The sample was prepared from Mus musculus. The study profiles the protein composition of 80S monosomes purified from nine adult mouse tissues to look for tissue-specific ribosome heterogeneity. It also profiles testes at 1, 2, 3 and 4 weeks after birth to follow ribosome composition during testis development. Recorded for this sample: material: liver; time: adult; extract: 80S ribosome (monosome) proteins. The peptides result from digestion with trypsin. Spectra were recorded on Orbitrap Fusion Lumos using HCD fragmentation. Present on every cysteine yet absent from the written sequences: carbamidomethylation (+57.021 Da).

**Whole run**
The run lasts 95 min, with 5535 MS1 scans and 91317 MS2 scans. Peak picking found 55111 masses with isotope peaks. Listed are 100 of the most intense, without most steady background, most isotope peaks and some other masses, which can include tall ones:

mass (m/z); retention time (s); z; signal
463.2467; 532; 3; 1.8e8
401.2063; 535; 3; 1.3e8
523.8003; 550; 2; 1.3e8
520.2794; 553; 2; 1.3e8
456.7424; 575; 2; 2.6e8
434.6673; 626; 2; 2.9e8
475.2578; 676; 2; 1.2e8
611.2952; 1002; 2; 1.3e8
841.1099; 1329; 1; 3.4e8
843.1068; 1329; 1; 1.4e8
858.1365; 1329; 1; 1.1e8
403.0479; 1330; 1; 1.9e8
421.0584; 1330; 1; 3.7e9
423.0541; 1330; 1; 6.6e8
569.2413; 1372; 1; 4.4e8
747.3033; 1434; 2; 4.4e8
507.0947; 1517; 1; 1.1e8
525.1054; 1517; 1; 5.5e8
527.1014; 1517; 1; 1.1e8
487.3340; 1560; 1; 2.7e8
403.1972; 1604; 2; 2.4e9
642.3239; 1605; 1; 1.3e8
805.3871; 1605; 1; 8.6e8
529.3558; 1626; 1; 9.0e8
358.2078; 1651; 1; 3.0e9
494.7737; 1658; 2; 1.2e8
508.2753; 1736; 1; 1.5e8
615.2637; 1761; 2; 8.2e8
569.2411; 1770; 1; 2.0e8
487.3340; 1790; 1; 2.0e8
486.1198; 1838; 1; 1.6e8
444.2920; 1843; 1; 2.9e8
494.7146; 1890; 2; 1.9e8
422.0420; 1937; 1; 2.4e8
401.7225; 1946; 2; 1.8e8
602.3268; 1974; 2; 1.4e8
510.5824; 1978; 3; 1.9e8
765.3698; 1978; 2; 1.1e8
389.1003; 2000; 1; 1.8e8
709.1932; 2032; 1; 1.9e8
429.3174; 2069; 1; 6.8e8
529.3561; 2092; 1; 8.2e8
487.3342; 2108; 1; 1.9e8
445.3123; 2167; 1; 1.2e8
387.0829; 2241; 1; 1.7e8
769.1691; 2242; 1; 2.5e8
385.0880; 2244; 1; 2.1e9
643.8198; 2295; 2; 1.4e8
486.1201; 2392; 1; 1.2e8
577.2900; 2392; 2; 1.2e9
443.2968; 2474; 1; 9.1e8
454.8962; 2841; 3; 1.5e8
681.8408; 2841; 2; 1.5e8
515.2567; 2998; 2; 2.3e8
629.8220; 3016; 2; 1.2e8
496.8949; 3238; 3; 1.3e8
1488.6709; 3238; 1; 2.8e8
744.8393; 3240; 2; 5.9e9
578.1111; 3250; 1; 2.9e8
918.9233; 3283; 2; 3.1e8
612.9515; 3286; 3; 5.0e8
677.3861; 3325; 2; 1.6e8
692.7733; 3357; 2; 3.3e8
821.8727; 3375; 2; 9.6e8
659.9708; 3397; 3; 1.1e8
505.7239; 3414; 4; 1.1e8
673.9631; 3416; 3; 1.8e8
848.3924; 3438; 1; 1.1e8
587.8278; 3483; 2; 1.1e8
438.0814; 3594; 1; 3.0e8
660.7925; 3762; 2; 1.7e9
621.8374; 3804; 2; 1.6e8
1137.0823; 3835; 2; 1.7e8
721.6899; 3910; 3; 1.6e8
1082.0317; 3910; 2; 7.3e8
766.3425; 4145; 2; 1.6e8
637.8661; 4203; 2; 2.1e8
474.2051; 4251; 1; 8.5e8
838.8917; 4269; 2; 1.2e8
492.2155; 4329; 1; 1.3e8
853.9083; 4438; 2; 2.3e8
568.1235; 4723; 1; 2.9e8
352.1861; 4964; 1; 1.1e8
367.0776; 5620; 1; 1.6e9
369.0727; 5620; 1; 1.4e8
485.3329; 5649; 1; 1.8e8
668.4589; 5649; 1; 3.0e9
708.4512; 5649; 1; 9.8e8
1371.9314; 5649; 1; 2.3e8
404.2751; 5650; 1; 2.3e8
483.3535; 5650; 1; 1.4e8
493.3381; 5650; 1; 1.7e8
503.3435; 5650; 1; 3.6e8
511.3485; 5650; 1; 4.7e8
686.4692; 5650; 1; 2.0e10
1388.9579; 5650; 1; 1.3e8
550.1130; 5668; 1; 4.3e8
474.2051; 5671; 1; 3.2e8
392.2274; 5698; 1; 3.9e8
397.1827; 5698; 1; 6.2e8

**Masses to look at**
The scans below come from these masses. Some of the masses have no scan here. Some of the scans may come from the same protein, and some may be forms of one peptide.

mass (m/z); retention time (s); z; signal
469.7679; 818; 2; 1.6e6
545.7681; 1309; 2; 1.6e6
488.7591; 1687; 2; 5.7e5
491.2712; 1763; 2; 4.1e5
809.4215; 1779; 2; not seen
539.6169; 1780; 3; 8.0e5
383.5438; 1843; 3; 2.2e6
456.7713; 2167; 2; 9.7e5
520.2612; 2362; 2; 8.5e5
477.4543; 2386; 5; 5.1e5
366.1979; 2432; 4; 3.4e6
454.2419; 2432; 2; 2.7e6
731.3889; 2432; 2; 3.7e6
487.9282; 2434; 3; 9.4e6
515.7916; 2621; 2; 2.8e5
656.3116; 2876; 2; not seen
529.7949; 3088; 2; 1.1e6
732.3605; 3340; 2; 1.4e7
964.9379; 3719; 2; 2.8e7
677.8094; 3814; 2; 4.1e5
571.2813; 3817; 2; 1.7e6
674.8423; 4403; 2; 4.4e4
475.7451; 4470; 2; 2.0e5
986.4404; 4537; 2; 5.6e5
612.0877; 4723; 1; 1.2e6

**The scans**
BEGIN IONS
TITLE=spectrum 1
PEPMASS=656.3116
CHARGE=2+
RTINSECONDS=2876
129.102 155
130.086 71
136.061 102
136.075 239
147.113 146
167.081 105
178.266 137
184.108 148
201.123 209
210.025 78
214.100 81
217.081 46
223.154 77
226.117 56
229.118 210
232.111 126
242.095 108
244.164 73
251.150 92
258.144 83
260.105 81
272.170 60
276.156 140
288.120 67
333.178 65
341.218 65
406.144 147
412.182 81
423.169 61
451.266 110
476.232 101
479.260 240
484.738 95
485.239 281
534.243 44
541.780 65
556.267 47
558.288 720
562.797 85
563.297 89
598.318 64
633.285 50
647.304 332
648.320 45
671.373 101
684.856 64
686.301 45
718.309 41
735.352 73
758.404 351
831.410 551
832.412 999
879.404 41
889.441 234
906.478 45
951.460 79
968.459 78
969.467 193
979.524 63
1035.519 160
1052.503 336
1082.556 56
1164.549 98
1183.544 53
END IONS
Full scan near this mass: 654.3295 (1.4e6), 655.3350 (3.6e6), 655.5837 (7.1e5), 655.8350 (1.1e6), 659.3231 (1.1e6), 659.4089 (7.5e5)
Matched peaks: y1-H2O 129.102; y1-NH3 130.086; immonium Y 136.075; y1 147.113; a2 232.111; b2-H2O 242.095; y2-H2O 258.144; b2 260.105; y2 276.156; y3 333.178; b3-NH3 406.144; internal PQGE 412.182; b3 423.169; y5 558.288; precursor-H2O²⁺ 647.304; y6 671.373; y7 758.404; y8 889.441; y9 1052.503; y10 1183.544
Putative IDs:
#1 QMYMSLPQGEK | 90%
Protein: Glutamine synthetase (Glul, P15105)

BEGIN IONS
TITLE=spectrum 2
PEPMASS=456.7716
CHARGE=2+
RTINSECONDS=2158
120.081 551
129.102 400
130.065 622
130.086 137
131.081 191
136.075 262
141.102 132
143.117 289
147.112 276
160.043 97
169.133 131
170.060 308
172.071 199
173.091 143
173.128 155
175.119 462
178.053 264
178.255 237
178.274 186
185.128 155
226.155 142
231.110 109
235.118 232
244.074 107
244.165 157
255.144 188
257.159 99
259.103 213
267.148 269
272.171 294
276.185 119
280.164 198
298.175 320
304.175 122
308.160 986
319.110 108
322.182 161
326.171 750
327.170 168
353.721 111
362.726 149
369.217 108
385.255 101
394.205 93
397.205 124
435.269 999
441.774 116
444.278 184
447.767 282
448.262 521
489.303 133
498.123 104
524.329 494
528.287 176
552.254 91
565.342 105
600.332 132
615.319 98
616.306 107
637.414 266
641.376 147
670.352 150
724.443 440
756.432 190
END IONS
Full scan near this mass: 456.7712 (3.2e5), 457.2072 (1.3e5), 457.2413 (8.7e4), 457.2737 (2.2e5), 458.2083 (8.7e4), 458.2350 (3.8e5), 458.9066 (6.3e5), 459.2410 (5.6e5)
Matched peaks: b2 172.071; y1 175.119; a3 231.110; y2-NH3 255.144; b3 259.103; y2 272.171; y6-NH3²⁺ 362.726; y3 385.255; precursor-H2O²⁺ 447.767; precursor-NH3²⁺ 448.262; y4-NH3 524.329; b5 528.287; y5-NH3 637.414; b6 641.376; y6-NH3 724.443
Putative IDs:
#1 (carb)-GASIRIPR | 85%
Protein: Glutamine synthetase (Glul, P15105)

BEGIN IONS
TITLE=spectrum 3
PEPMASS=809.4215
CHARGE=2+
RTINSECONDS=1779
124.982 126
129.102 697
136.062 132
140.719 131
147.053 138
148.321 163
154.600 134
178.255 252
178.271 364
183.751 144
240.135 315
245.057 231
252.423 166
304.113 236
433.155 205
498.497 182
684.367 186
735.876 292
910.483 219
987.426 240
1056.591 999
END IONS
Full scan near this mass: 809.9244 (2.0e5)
Matched peaks: y1-H2O 129.102; b3 304.113; b4 433.155; b13²⁺ 735.876; b9 987.426; y9 1056.591
Putative IDs:
#1 TSDEKPVDDIEKIK picked at isotope +1 | 90%
Protein: Large ribosomal subunit protein uL1m (Mrpl1, Q99N96)

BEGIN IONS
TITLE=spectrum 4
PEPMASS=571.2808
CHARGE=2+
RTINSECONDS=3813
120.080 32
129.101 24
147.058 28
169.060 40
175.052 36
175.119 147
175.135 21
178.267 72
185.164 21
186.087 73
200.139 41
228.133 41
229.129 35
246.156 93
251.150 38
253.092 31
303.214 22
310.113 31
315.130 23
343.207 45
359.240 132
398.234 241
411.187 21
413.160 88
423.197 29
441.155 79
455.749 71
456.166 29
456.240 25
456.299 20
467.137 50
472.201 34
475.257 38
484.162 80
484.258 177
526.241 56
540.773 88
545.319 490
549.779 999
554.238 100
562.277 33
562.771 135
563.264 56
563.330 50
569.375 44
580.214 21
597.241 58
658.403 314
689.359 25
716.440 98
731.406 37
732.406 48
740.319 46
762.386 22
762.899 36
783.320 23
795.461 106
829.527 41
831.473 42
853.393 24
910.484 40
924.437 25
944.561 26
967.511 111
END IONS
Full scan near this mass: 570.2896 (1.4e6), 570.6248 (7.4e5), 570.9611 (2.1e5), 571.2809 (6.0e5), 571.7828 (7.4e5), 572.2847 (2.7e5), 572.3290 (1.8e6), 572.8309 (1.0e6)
Matched peaks: a1 147.058; b1 175.052; y1 175.119; y2-NH3 229.129; y2 246.156; internal HL 251.150; internal DH 253.092; internal GDH 310.113; y3 359.240; y6²⁺ 398.234; internal GDHL 423.197; y7²⁺ 455.749; a4 456.166; y8-H2O²⁺ 475.257; b4 484.162; y8²⁺ 484.258; y4 545.319; precursor-H2O²⁺ 562.277; precursor-NH3²⁺ 562.771; b5 597.241; y5 658.403; b6 783.320; y6 795.461; y7 910.484; y8 967.511
Putative IDs:
#1 (carb)-MGDHLWIAR | 90%
Protein: Glutamine synthetase (Glul, P15105)

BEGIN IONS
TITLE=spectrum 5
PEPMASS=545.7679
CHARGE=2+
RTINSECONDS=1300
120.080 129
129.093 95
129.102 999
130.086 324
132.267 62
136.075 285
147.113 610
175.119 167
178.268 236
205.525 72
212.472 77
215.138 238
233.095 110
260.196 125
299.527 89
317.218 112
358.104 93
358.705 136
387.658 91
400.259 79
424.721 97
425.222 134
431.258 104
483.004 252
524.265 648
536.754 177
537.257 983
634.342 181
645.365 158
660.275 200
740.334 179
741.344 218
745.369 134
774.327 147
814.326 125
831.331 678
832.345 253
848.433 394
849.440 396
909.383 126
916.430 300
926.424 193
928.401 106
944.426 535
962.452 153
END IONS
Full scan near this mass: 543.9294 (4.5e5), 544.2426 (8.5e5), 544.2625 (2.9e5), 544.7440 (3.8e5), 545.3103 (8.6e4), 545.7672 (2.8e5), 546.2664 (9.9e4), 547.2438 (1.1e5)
Matched peaks: y1-H2O 129.102; y1-NH3 130.086; y1 147.113; y2 260.196; y3 317.218; b6²⁺ 387.658; y4 431.258; precursor-H2O²⁺ 536.754; precursor-NH3²⁺ 537.257; b5 660.275; b6 774.327; b7-NH3 814.326; b7 831.331; a8 916.430; b8-H2O 926.424; b8 944.426
Putative IDs:
#1 (carb)-AMREENGLK | 70%
Protein: Glutamine synthetase (Glul, P15105), if the peptide is right

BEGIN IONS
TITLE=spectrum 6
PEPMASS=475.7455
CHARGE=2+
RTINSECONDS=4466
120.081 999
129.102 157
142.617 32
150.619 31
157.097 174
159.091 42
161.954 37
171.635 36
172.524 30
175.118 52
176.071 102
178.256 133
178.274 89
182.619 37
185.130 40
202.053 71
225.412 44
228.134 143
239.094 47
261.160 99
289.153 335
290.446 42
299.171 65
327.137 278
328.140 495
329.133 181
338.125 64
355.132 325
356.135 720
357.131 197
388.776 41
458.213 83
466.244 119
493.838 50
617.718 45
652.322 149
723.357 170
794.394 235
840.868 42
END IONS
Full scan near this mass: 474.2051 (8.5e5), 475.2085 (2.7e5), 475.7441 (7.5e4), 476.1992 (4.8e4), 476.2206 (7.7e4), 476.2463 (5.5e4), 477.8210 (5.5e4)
Matched peaks: a1 129.102; b1 157.097; immonium W 159.091; y1 175.118; b2 228.134; b3 299.171; y3 466.244; y4 652.322; y5 723.357; y6 794.394
Putative IDs:
#1 (carb)-LAAWYQR | 85%
Protein: Glutathione S-transferase theta-1 (Gstt1, Q64471)

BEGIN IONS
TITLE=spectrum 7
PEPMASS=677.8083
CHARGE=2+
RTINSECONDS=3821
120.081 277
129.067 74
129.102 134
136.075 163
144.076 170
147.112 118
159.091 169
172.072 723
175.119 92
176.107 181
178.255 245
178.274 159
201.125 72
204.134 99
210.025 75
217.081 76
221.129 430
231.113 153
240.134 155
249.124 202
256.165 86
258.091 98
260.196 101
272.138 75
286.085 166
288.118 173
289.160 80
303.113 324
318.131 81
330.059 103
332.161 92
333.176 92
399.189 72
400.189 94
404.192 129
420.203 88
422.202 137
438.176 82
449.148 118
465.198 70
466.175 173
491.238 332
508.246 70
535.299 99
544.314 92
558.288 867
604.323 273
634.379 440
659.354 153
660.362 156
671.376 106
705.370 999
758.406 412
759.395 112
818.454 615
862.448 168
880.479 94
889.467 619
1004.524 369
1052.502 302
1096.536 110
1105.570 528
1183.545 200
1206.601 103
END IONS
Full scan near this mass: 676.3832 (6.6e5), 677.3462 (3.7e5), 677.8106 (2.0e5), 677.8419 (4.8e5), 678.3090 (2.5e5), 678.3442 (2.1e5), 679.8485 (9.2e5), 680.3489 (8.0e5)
Against scan 1, this peptide measures about 42.99 Da heavier. Shared peaks include scan 1's y1, y3, y5, y6, y7, y9 and y10.
Matched peaks: y1-H2O 129.102; immonium Y 136.075; a1 144.076; y1 147.112; b1 172.072; b2-NH3 286.085; b2 303.113; internal MSL 332.161; y3 333.176; a3 438.176; b3-NH3 449.148; b3 466.175; y5 558.288; y6 671.376; y7 758.406; y9 1052.502; y10 1183.545
Putative IDs:
#1 (carb)-QMYMSLPQGEK | 85%
Protein: Glutamine synthetase (Glul, P15105)

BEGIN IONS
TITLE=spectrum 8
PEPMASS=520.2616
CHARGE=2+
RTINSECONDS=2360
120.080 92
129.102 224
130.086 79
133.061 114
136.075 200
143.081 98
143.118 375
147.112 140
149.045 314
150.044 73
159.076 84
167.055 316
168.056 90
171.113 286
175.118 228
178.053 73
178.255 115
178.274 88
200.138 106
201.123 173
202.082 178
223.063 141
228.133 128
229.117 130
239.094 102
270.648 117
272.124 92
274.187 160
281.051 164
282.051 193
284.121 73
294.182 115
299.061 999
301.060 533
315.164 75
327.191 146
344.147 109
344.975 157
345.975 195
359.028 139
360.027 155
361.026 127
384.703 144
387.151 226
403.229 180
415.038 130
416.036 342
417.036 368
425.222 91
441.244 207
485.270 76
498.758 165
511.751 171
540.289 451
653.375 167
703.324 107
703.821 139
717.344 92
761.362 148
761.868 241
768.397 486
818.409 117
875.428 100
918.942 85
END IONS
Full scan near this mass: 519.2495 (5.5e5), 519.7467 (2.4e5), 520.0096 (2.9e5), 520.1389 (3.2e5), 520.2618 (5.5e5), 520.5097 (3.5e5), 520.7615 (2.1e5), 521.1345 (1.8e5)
Matched peaks: y1 175.118; y4²⁺ 270.648; b2 272.124; y2 274.187; y5²⁺ 327.191; y6²⁺ 384.703; b3 387.151; y3 403.229; y7²⁺ 441.244; precursor-NH3²⁺ 511.751; y4 540.289; y5 653.375; y6 768.397
Putative IDs:
#1 (carb)-DIDIHEVR | 85%
Protein: Heterogeneous nuclear ribonucleoprotein U (Hnrnpu, Q8VEK3)

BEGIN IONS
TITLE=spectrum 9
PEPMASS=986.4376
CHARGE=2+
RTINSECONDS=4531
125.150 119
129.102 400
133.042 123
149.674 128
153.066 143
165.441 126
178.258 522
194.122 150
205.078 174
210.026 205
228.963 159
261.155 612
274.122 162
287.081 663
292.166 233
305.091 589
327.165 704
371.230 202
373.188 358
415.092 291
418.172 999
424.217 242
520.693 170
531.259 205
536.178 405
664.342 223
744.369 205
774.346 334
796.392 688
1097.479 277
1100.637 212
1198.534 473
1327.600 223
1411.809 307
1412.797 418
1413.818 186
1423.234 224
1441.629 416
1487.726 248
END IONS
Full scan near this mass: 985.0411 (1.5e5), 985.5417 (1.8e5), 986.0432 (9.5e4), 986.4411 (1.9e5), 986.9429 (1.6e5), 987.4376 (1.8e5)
Matched peaks: immonium C(cam) 133.042; y2 261.155; internal CL 274.122; b2-H2O 287.081; internal YK 292.166; b2 305.091; internal PFQ 373.188; b3 418.172; y3 424.217; b4 531.259; internal PFQYK 664.342; b6 774.346; y6 796.392; y9 1097.479; y10 1198.534; y11 1327.600; y12 1441.629
Putative IDs:
#1 (carb)-TCLLNETGDEPFQYKN | 90%
Protein: Glutamine synthetase (Glul, P15105)

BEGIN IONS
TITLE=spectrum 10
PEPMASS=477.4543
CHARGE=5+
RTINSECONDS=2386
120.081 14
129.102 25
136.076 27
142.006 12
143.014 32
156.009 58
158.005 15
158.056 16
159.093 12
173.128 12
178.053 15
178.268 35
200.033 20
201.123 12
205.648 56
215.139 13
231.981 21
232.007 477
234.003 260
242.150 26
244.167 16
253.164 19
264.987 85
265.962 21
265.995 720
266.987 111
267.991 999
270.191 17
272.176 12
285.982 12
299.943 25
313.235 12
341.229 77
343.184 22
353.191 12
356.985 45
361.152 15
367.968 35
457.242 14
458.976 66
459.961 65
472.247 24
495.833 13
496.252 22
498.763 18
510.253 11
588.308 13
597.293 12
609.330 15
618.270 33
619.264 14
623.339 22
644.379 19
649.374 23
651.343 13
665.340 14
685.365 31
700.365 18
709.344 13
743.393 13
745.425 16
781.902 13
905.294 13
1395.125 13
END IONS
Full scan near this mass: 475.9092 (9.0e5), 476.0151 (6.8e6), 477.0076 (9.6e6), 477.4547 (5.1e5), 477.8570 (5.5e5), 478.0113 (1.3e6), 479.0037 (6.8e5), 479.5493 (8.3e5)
Matched peaks: immonium F 120.081; y1-H2O 129.102; immonium Y 136.076; y4-NH3²⁺ 242.150; y2 244.167; b2-NH3 253.164; b2 270.191; a3 313.235; b3 341.229; y9-NH3²⁺ 510.253; y6 644.379; b6 649.374; y7 745.425; y13²⁺ 781.902
Putative IDs:
#1 LRAPPNATLEHFYQTSGKQPK | 90%
Protein: Ceramide synthase 2 (Cers2, Q924Z4)

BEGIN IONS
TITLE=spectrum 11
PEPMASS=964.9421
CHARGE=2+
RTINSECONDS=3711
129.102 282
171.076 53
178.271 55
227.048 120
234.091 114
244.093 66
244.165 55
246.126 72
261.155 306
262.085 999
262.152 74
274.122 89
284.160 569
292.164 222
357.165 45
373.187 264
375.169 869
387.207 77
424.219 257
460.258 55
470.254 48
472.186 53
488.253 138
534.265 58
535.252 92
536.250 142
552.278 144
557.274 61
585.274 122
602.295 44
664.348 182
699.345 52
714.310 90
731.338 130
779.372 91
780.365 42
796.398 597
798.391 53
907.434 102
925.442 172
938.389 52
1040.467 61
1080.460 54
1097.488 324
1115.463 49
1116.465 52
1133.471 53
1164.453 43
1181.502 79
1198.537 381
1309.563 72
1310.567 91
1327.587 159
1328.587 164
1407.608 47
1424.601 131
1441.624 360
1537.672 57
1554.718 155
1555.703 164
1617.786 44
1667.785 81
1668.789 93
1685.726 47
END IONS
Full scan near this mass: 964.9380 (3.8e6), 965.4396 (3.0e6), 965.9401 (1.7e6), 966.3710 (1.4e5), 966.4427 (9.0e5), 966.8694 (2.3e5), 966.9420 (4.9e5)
Compared with scan 9, the neutral mass is about 42.99 Da lighter. Recurring here: that scan's y2, y3, y6, y9, y10, y11 and y12. Moved by the same mass: that scan's b6 to 731.338.
Matched peaks: a2 234.091; internal NE 244.093; internal CL-CO 246.126; y2 261.155; b2 262.085; internal CL 274.122; internal YK 292.164; internal PFQ 373.187; b3 375.169; internal CLL 387.207; y3 424.219; a4 460.258; b4 488.253; y4-H2O 534.265; y4-NH3 535.252; internal PFQY 536.250; y4 552.278; b5-NH3 585.274; b5 602.295; internal PFQYK 664.348; y5 699.345; b6-NH3 714.310; b6 731.338; y6-NH3 779.372; y6 796.398; y7-H2O 907.434; y7 925.442; y8 1040.467; y9-NH3 1080.460; y9 1097.488; b10-H2O 1115.463; b10-H2O 13C 1116.465; b10 1133.471; y10-NH3 1181.502; y10 1198.537; y11-H2O 1309.563; y11-H2O 13C 1310.567; y11 1327.587; y11 13C 1328.587; y12-NH3 1424.601; y12 1441.624; y13-NH3 1537.672; y13 1554.718; y14 1667.785; y14 13C 1668.789
Putative IDs:
#1 TCLLNETGDEPFQYKN | 90%
Protein: Glutamine synthetase (Glul, P15105)

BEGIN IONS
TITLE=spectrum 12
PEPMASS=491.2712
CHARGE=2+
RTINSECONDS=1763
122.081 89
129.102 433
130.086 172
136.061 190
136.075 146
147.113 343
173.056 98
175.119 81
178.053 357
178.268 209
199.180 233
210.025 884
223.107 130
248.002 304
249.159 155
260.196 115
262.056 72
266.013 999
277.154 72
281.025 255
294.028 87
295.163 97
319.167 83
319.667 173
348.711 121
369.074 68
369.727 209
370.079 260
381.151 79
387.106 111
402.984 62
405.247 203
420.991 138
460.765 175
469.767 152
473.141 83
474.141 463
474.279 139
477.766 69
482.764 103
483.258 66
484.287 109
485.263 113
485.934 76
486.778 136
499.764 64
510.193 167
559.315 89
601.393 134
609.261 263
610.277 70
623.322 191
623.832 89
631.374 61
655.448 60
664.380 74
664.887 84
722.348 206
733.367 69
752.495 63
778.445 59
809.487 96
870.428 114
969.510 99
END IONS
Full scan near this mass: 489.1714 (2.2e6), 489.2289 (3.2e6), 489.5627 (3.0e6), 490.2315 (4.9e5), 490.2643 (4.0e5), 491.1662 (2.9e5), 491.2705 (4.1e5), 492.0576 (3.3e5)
Matched peaks: y1-H2O 129.102; y1-NH3 130.086; y1 147.113; b1 173.056; y2 260.196; y6²⁺ 369.727; b3 381.151; y7²⁺ 405.247; precursor-NH3²⁺ 482.764; b4 510.193; y5 601.393; b5 609.261; b6 722.348; y7 809.487
Putative IDs:
#1 (carb)-EAHEVILK | 90%
Protein: Glutathione S-transferase theta-1 (Gstt1, Q64471)

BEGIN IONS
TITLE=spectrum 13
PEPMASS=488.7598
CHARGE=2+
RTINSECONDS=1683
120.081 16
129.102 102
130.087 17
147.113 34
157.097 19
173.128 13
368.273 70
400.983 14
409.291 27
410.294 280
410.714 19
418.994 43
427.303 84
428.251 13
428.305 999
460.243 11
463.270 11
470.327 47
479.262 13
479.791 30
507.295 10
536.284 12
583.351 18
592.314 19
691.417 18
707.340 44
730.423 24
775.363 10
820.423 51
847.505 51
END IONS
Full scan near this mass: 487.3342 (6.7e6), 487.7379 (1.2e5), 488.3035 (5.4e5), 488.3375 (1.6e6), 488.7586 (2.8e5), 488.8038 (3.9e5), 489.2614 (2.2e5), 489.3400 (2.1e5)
Matched peaks: a2 129.102; y1-NH3 130.087; y1 147.113; b2 157.097; y7²⁺ 410.714; b5 428.251; y7 820.423
Putative IDs:
#1 GVAISWDTK | 90%
Protein: Protein FAM170A (Fam170a, Q66LM6)

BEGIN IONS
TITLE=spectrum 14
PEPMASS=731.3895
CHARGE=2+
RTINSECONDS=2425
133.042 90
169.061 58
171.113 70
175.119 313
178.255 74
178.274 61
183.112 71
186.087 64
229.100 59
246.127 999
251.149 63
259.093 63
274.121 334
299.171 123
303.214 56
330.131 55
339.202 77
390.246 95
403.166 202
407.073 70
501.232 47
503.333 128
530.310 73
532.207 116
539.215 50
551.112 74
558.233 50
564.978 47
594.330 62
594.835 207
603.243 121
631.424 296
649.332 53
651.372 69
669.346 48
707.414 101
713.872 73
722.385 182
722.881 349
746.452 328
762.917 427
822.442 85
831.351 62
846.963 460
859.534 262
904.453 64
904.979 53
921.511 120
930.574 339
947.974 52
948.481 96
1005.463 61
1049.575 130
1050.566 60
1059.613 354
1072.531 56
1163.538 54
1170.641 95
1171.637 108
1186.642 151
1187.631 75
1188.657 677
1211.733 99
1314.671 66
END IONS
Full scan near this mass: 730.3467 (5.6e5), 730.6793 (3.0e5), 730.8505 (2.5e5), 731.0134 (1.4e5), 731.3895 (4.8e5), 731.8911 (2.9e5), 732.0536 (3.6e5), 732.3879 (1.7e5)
Matched peaks: a1 133.042; y1 175.119; a2 246.127; internal EE 259.093; b2 274.121; y2 303.214; internal EEA 330.131; y3 390.246; b3 403.166; y4 503.333; y9²⁺ 530.310; b4 532.207; y10²⁺ 594.835; b5 603.243; y5 631.424; y11²⁺ 651.372; precursor-H2O²⁺ 722.385; precursor-NH3²⁺ 722.881; y6 746.452; b7 831.351; y7 859.534; y8 930.574; y9 1059.613; b9 1072.531; y10-H2O 1170.641; y10-NH3 1171.637; y10 1188.657
Putative IDs:
#1 CIEEAIDKLSKR | 99%
Protein: Glutamine synthetase (Glul, P15105)

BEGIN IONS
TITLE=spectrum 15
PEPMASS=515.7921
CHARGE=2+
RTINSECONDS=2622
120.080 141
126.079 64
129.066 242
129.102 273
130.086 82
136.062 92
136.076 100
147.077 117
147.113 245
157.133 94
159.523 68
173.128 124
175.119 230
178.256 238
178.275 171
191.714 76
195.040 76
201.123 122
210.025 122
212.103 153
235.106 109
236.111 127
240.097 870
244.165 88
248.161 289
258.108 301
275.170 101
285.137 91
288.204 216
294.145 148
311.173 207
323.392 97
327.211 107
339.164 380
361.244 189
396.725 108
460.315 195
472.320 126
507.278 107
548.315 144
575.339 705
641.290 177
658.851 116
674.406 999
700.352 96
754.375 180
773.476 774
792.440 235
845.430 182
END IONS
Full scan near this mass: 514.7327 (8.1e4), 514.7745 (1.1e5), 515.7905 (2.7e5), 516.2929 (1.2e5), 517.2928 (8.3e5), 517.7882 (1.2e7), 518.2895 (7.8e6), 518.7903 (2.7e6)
Matched peaks: y1-H2O 129.102; y1-NH3 130.086; y1 147.113; b2-H2O 240.097; y2 248.161; b2 258.108; b3-H2O 339.164; y3 361.244; y4 460.315; precursor-NH3²⁺ 507.278; y5 575.339; y6 674.406; y7 773.476
Putative IDs:
#1 EQVVDVLTK | 99%
Protein: NAD-capped RNA hydrolase NUDT12 (Nudt12, Q9DCN1)
Likely also present: KSDYFIPFSTGKR, charge 3, m/z 515.94; its peaks: y1 175.119; y5 548.315; b5 641.290; b6 754.375; y7 792.440

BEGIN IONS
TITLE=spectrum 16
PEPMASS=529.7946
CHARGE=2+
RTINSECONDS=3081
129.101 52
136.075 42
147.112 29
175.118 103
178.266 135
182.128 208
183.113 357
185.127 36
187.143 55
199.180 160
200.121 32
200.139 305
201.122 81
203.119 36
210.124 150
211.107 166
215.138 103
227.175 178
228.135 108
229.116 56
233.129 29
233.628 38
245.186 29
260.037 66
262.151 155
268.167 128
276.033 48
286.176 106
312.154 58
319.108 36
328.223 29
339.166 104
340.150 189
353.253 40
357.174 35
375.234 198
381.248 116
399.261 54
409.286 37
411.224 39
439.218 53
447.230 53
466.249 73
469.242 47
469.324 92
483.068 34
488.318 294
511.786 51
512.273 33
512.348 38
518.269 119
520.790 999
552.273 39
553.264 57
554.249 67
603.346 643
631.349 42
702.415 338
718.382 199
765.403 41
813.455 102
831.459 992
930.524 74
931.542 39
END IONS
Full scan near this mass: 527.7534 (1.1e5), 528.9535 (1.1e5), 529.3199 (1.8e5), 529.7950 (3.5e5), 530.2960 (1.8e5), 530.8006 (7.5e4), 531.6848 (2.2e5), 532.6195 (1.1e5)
Matched peaks: y1 175.118; internal LS-H2O 183.113; internal LL-CO 199.180; a2 200.139; internal LS 201.122; b2-H2O 210.124; b2-NH3 211.107; internal LL 227.175; b2 228.135; internal VE 229.116; y2 262.151; b3-H2O 339.166; b3-NH3 340.150; b3 357.174; y3 375.234; b4-NH3 439.218; y4 488.318; precursor-H2O²⁺ 520.790; b5-H2O 553.264; b5-NH3 554.249; y5 603.346; y6 702.415; y7-H2O 813.455; y7 831.459; y8 930.524
Putative IDs:
#1 QVEVDLLSR | 99%
Protein: Ceramide synthase 2 (Cers2, Q924Z4)

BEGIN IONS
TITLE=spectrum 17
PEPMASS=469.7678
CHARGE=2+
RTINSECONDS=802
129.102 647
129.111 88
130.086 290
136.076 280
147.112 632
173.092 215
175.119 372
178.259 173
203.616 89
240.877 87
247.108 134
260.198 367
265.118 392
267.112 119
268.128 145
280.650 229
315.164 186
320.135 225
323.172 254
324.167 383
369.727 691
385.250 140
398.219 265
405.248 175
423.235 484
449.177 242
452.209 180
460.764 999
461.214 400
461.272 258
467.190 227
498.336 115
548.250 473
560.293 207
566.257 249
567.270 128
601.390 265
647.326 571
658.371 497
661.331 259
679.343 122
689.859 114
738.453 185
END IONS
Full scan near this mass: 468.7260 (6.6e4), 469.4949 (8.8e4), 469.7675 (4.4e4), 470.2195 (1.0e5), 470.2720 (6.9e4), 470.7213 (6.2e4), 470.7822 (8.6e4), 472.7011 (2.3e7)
Against scan 12, the neutral mass is about 43.01 Da lighter. Shared peaks include that scan's y1, y2, y5, y6²⁺ and y7²⁺. Moved by the same mass: that scan's b4 to 467.190, b5 to 566.257, b6 to 679.343.
Matched peaks: y1-H2O 129.102; y1-NH3 130.086; y1 147.112; a2 173.092; y2 260.198; internal HE 267.112; b3-H2O 320.135; y6²⁺ 369.727; y7²⁺ 405.248; b4-H2O 449.177; precursor-H2O²⁺ 460.764; b4 467.190; b5-H2O 548.250; b5 566.257; y5 601.390; b6-H2O 661.331; b6 679.343; y6 738.453
Putative IDs:
#1 EAHEVILK | 99%
Protein: Glutathione S-transferase theta-1 (Gstt1, Q64471)

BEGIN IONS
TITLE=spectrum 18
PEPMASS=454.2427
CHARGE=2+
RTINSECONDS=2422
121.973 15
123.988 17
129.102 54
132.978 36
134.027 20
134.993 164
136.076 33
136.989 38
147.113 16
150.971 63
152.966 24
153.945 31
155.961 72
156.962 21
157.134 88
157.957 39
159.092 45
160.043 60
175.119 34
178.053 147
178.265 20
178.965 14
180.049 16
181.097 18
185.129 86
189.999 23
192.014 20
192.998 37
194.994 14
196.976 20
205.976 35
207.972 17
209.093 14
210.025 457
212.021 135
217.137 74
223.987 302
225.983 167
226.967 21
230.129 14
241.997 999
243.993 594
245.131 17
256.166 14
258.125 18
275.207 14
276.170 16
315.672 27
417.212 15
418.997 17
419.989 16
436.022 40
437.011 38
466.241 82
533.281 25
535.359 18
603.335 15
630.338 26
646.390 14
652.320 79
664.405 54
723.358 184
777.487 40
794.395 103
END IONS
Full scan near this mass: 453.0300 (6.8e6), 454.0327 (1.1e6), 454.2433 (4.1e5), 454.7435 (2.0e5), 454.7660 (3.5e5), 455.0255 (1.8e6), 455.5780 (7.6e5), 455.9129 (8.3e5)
Relative to scan 6, this peptide measures about 43.01 Da lighter. Shared peaks include scan 6's y1, y3, y4, y5 and y6. Moved by the same mass: scan 6's b2 to 185.129, b3 to 256.166.
Matched peaks: immonium Y 136.076; a2 157.134; immonium W 159.092; y1 175.119; b2 185.129; b3 256.166; y3 466.241; y4 652.320; y5 723.358; y6 794.395
Putative IDs:
#1 LAAWYQR | 99%
Protein: Glutathione S-transferase theta-1 (Gstt1, Q64471)

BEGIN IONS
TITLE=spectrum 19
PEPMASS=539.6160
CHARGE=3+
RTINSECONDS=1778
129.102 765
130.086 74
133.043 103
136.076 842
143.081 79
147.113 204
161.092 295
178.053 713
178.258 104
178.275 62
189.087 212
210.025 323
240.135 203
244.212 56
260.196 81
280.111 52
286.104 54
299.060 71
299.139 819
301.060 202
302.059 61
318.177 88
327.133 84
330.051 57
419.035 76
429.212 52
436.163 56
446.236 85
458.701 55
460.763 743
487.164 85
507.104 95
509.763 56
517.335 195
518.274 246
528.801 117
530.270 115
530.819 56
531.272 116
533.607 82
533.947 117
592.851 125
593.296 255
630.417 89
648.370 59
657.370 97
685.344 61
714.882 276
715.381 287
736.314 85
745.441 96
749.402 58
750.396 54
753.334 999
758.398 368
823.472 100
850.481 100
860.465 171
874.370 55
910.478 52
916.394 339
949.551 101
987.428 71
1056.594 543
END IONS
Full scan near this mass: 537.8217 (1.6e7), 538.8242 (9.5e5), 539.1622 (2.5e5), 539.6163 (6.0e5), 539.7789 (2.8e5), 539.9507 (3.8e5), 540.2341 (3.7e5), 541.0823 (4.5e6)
Matched peaks: y1-H2O 129.102; y1-NH3 130.086; y1 147.113; a2 161.092; b2 189.087; y2 260.196; b3-H2O 286.104; y4 517.335; y9²⁺ 528.801; precursor-H2O³⁺ 533.607; precursor-NH3³⁺ 533.947; y10²⁺ 592.851; y5 630.417; y11-H2O²⁺ 648.370; y11²⁺ 657.370; y12²⁺ 714.882; y12²⁺ 13C 715.381; y6 745.441; y13-H2O²⁺ 749.402; y13²⁺ 758.398; y7 860.465; b9 987.428; y9 1056.594
Putative IDs:
#1 TSDEKPVDDIEKIK | 99%
Protein: Large ribosomal subunit protein uL1m (Mrpl1, Q99N96)
Likely also present: YYCFQGNK, charge 2, m/z 540.23; its peaks: y3 318.177; b2 327.133; y4 446.236; b3 487.164; y6 753.334; y7 916.394

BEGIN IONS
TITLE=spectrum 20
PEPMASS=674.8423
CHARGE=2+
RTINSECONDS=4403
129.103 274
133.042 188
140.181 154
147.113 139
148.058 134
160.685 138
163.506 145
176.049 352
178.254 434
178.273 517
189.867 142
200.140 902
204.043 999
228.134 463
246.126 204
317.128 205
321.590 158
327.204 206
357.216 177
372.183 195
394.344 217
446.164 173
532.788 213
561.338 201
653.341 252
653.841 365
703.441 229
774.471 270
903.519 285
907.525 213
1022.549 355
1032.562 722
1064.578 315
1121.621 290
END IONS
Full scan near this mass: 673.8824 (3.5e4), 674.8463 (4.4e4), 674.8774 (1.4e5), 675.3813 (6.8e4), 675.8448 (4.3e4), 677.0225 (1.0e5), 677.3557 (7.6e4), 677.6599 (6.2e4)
Matched peaks: y1-H2O 129.103; immonium C(cam) 133.042; y1 147.113; a1 176.049; b1 204.043; b2 317.128; internal IDK 357.216; b3 446.164; y6 703.441; y7 774.471; y8 903.519; y9 1032.562
Putative IDs:
#1 (carb)-CIEEAIDKLSK | 85%
Protein: Glutamine synthetase (Glul, P15105)

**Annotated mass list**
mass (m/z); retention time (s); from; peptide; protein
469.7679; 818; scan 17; EAHEVILK; Gstt1
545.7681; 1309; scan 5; (carb)-AMREENGLK (uncertain); Glul, if the peptide is right
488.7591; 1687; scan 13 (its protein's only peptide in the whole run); GVAISWDTK; Fam170a (rests on one peptide)
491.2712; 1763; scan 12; (carb)-EAHEVILK; Gstt1
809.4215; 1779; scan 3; TSDEKPVDDIEKIK picked at isotope +1; Mrpl1
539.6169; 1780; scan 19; TSDEKPVDDIEKIK; Mrpl1
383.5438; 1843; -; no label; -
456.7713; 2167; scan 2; (carb)-GASIRIPR; Glul
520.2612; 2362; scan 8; (carb)-DIDIHEVR; Hnrnpu
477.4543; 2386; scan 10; LRAPPNATLEHFYQTSGKQPK; Cers2
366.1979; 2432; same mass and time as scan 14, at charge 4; CIEEAIDKLSKR; Glul
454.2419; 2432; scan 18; LAAWYQR; Gstt1
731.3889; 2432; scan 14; CIEEAIDKLSKR; Glul
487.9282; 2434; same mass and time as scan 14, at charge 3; CIEEAIDKLSKR; Glul
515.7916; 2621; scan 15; EQVVDVLTK; Nudt12
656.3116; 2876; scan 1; QMYMSLPQGEK; Glul
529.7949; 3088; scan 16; QVEVDLLSR; Cers2
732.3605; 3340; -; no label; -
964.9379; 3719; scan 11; TCLLNETGDEPFQYKN; Glul
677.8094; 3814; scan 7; (carb)-QMYMSLPQGEK; Glul
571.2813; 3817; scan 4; (carb)-MGDHLWIAR; Glul
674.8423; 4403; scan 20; (carb)-CIEEAIDKLSK; Glul
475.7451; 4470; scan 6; (carb)-LAAWYQR; Gstt1
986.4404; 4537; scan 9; (carb)-TCLLNETGDEPFQYKN; Glul
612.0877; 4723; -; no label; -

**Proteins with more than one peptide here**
- Scans 1, 2, 4, 7, 9, 11, 14 and 20: 6 peptides of Glutamine synthetase (Glul, P15105). These scans cover residues 15-25, 214-222, 269-280, 320-327 and 358-373 of its 373 residues. Scan 5 may belong here too.
- Scans 6, 12, 17 and 18: 2 peptides of Glutathione S-transferase theta-1 (Gstt1, Q64471). These scans cover residues 191-197 and 209-216 of its 240 residues.
- Scans 10 and 16: 2 peptides of Ceramide synthase 2 (Cers2, Q924Z4). These scans cover residues 76-105 of its 380 residues.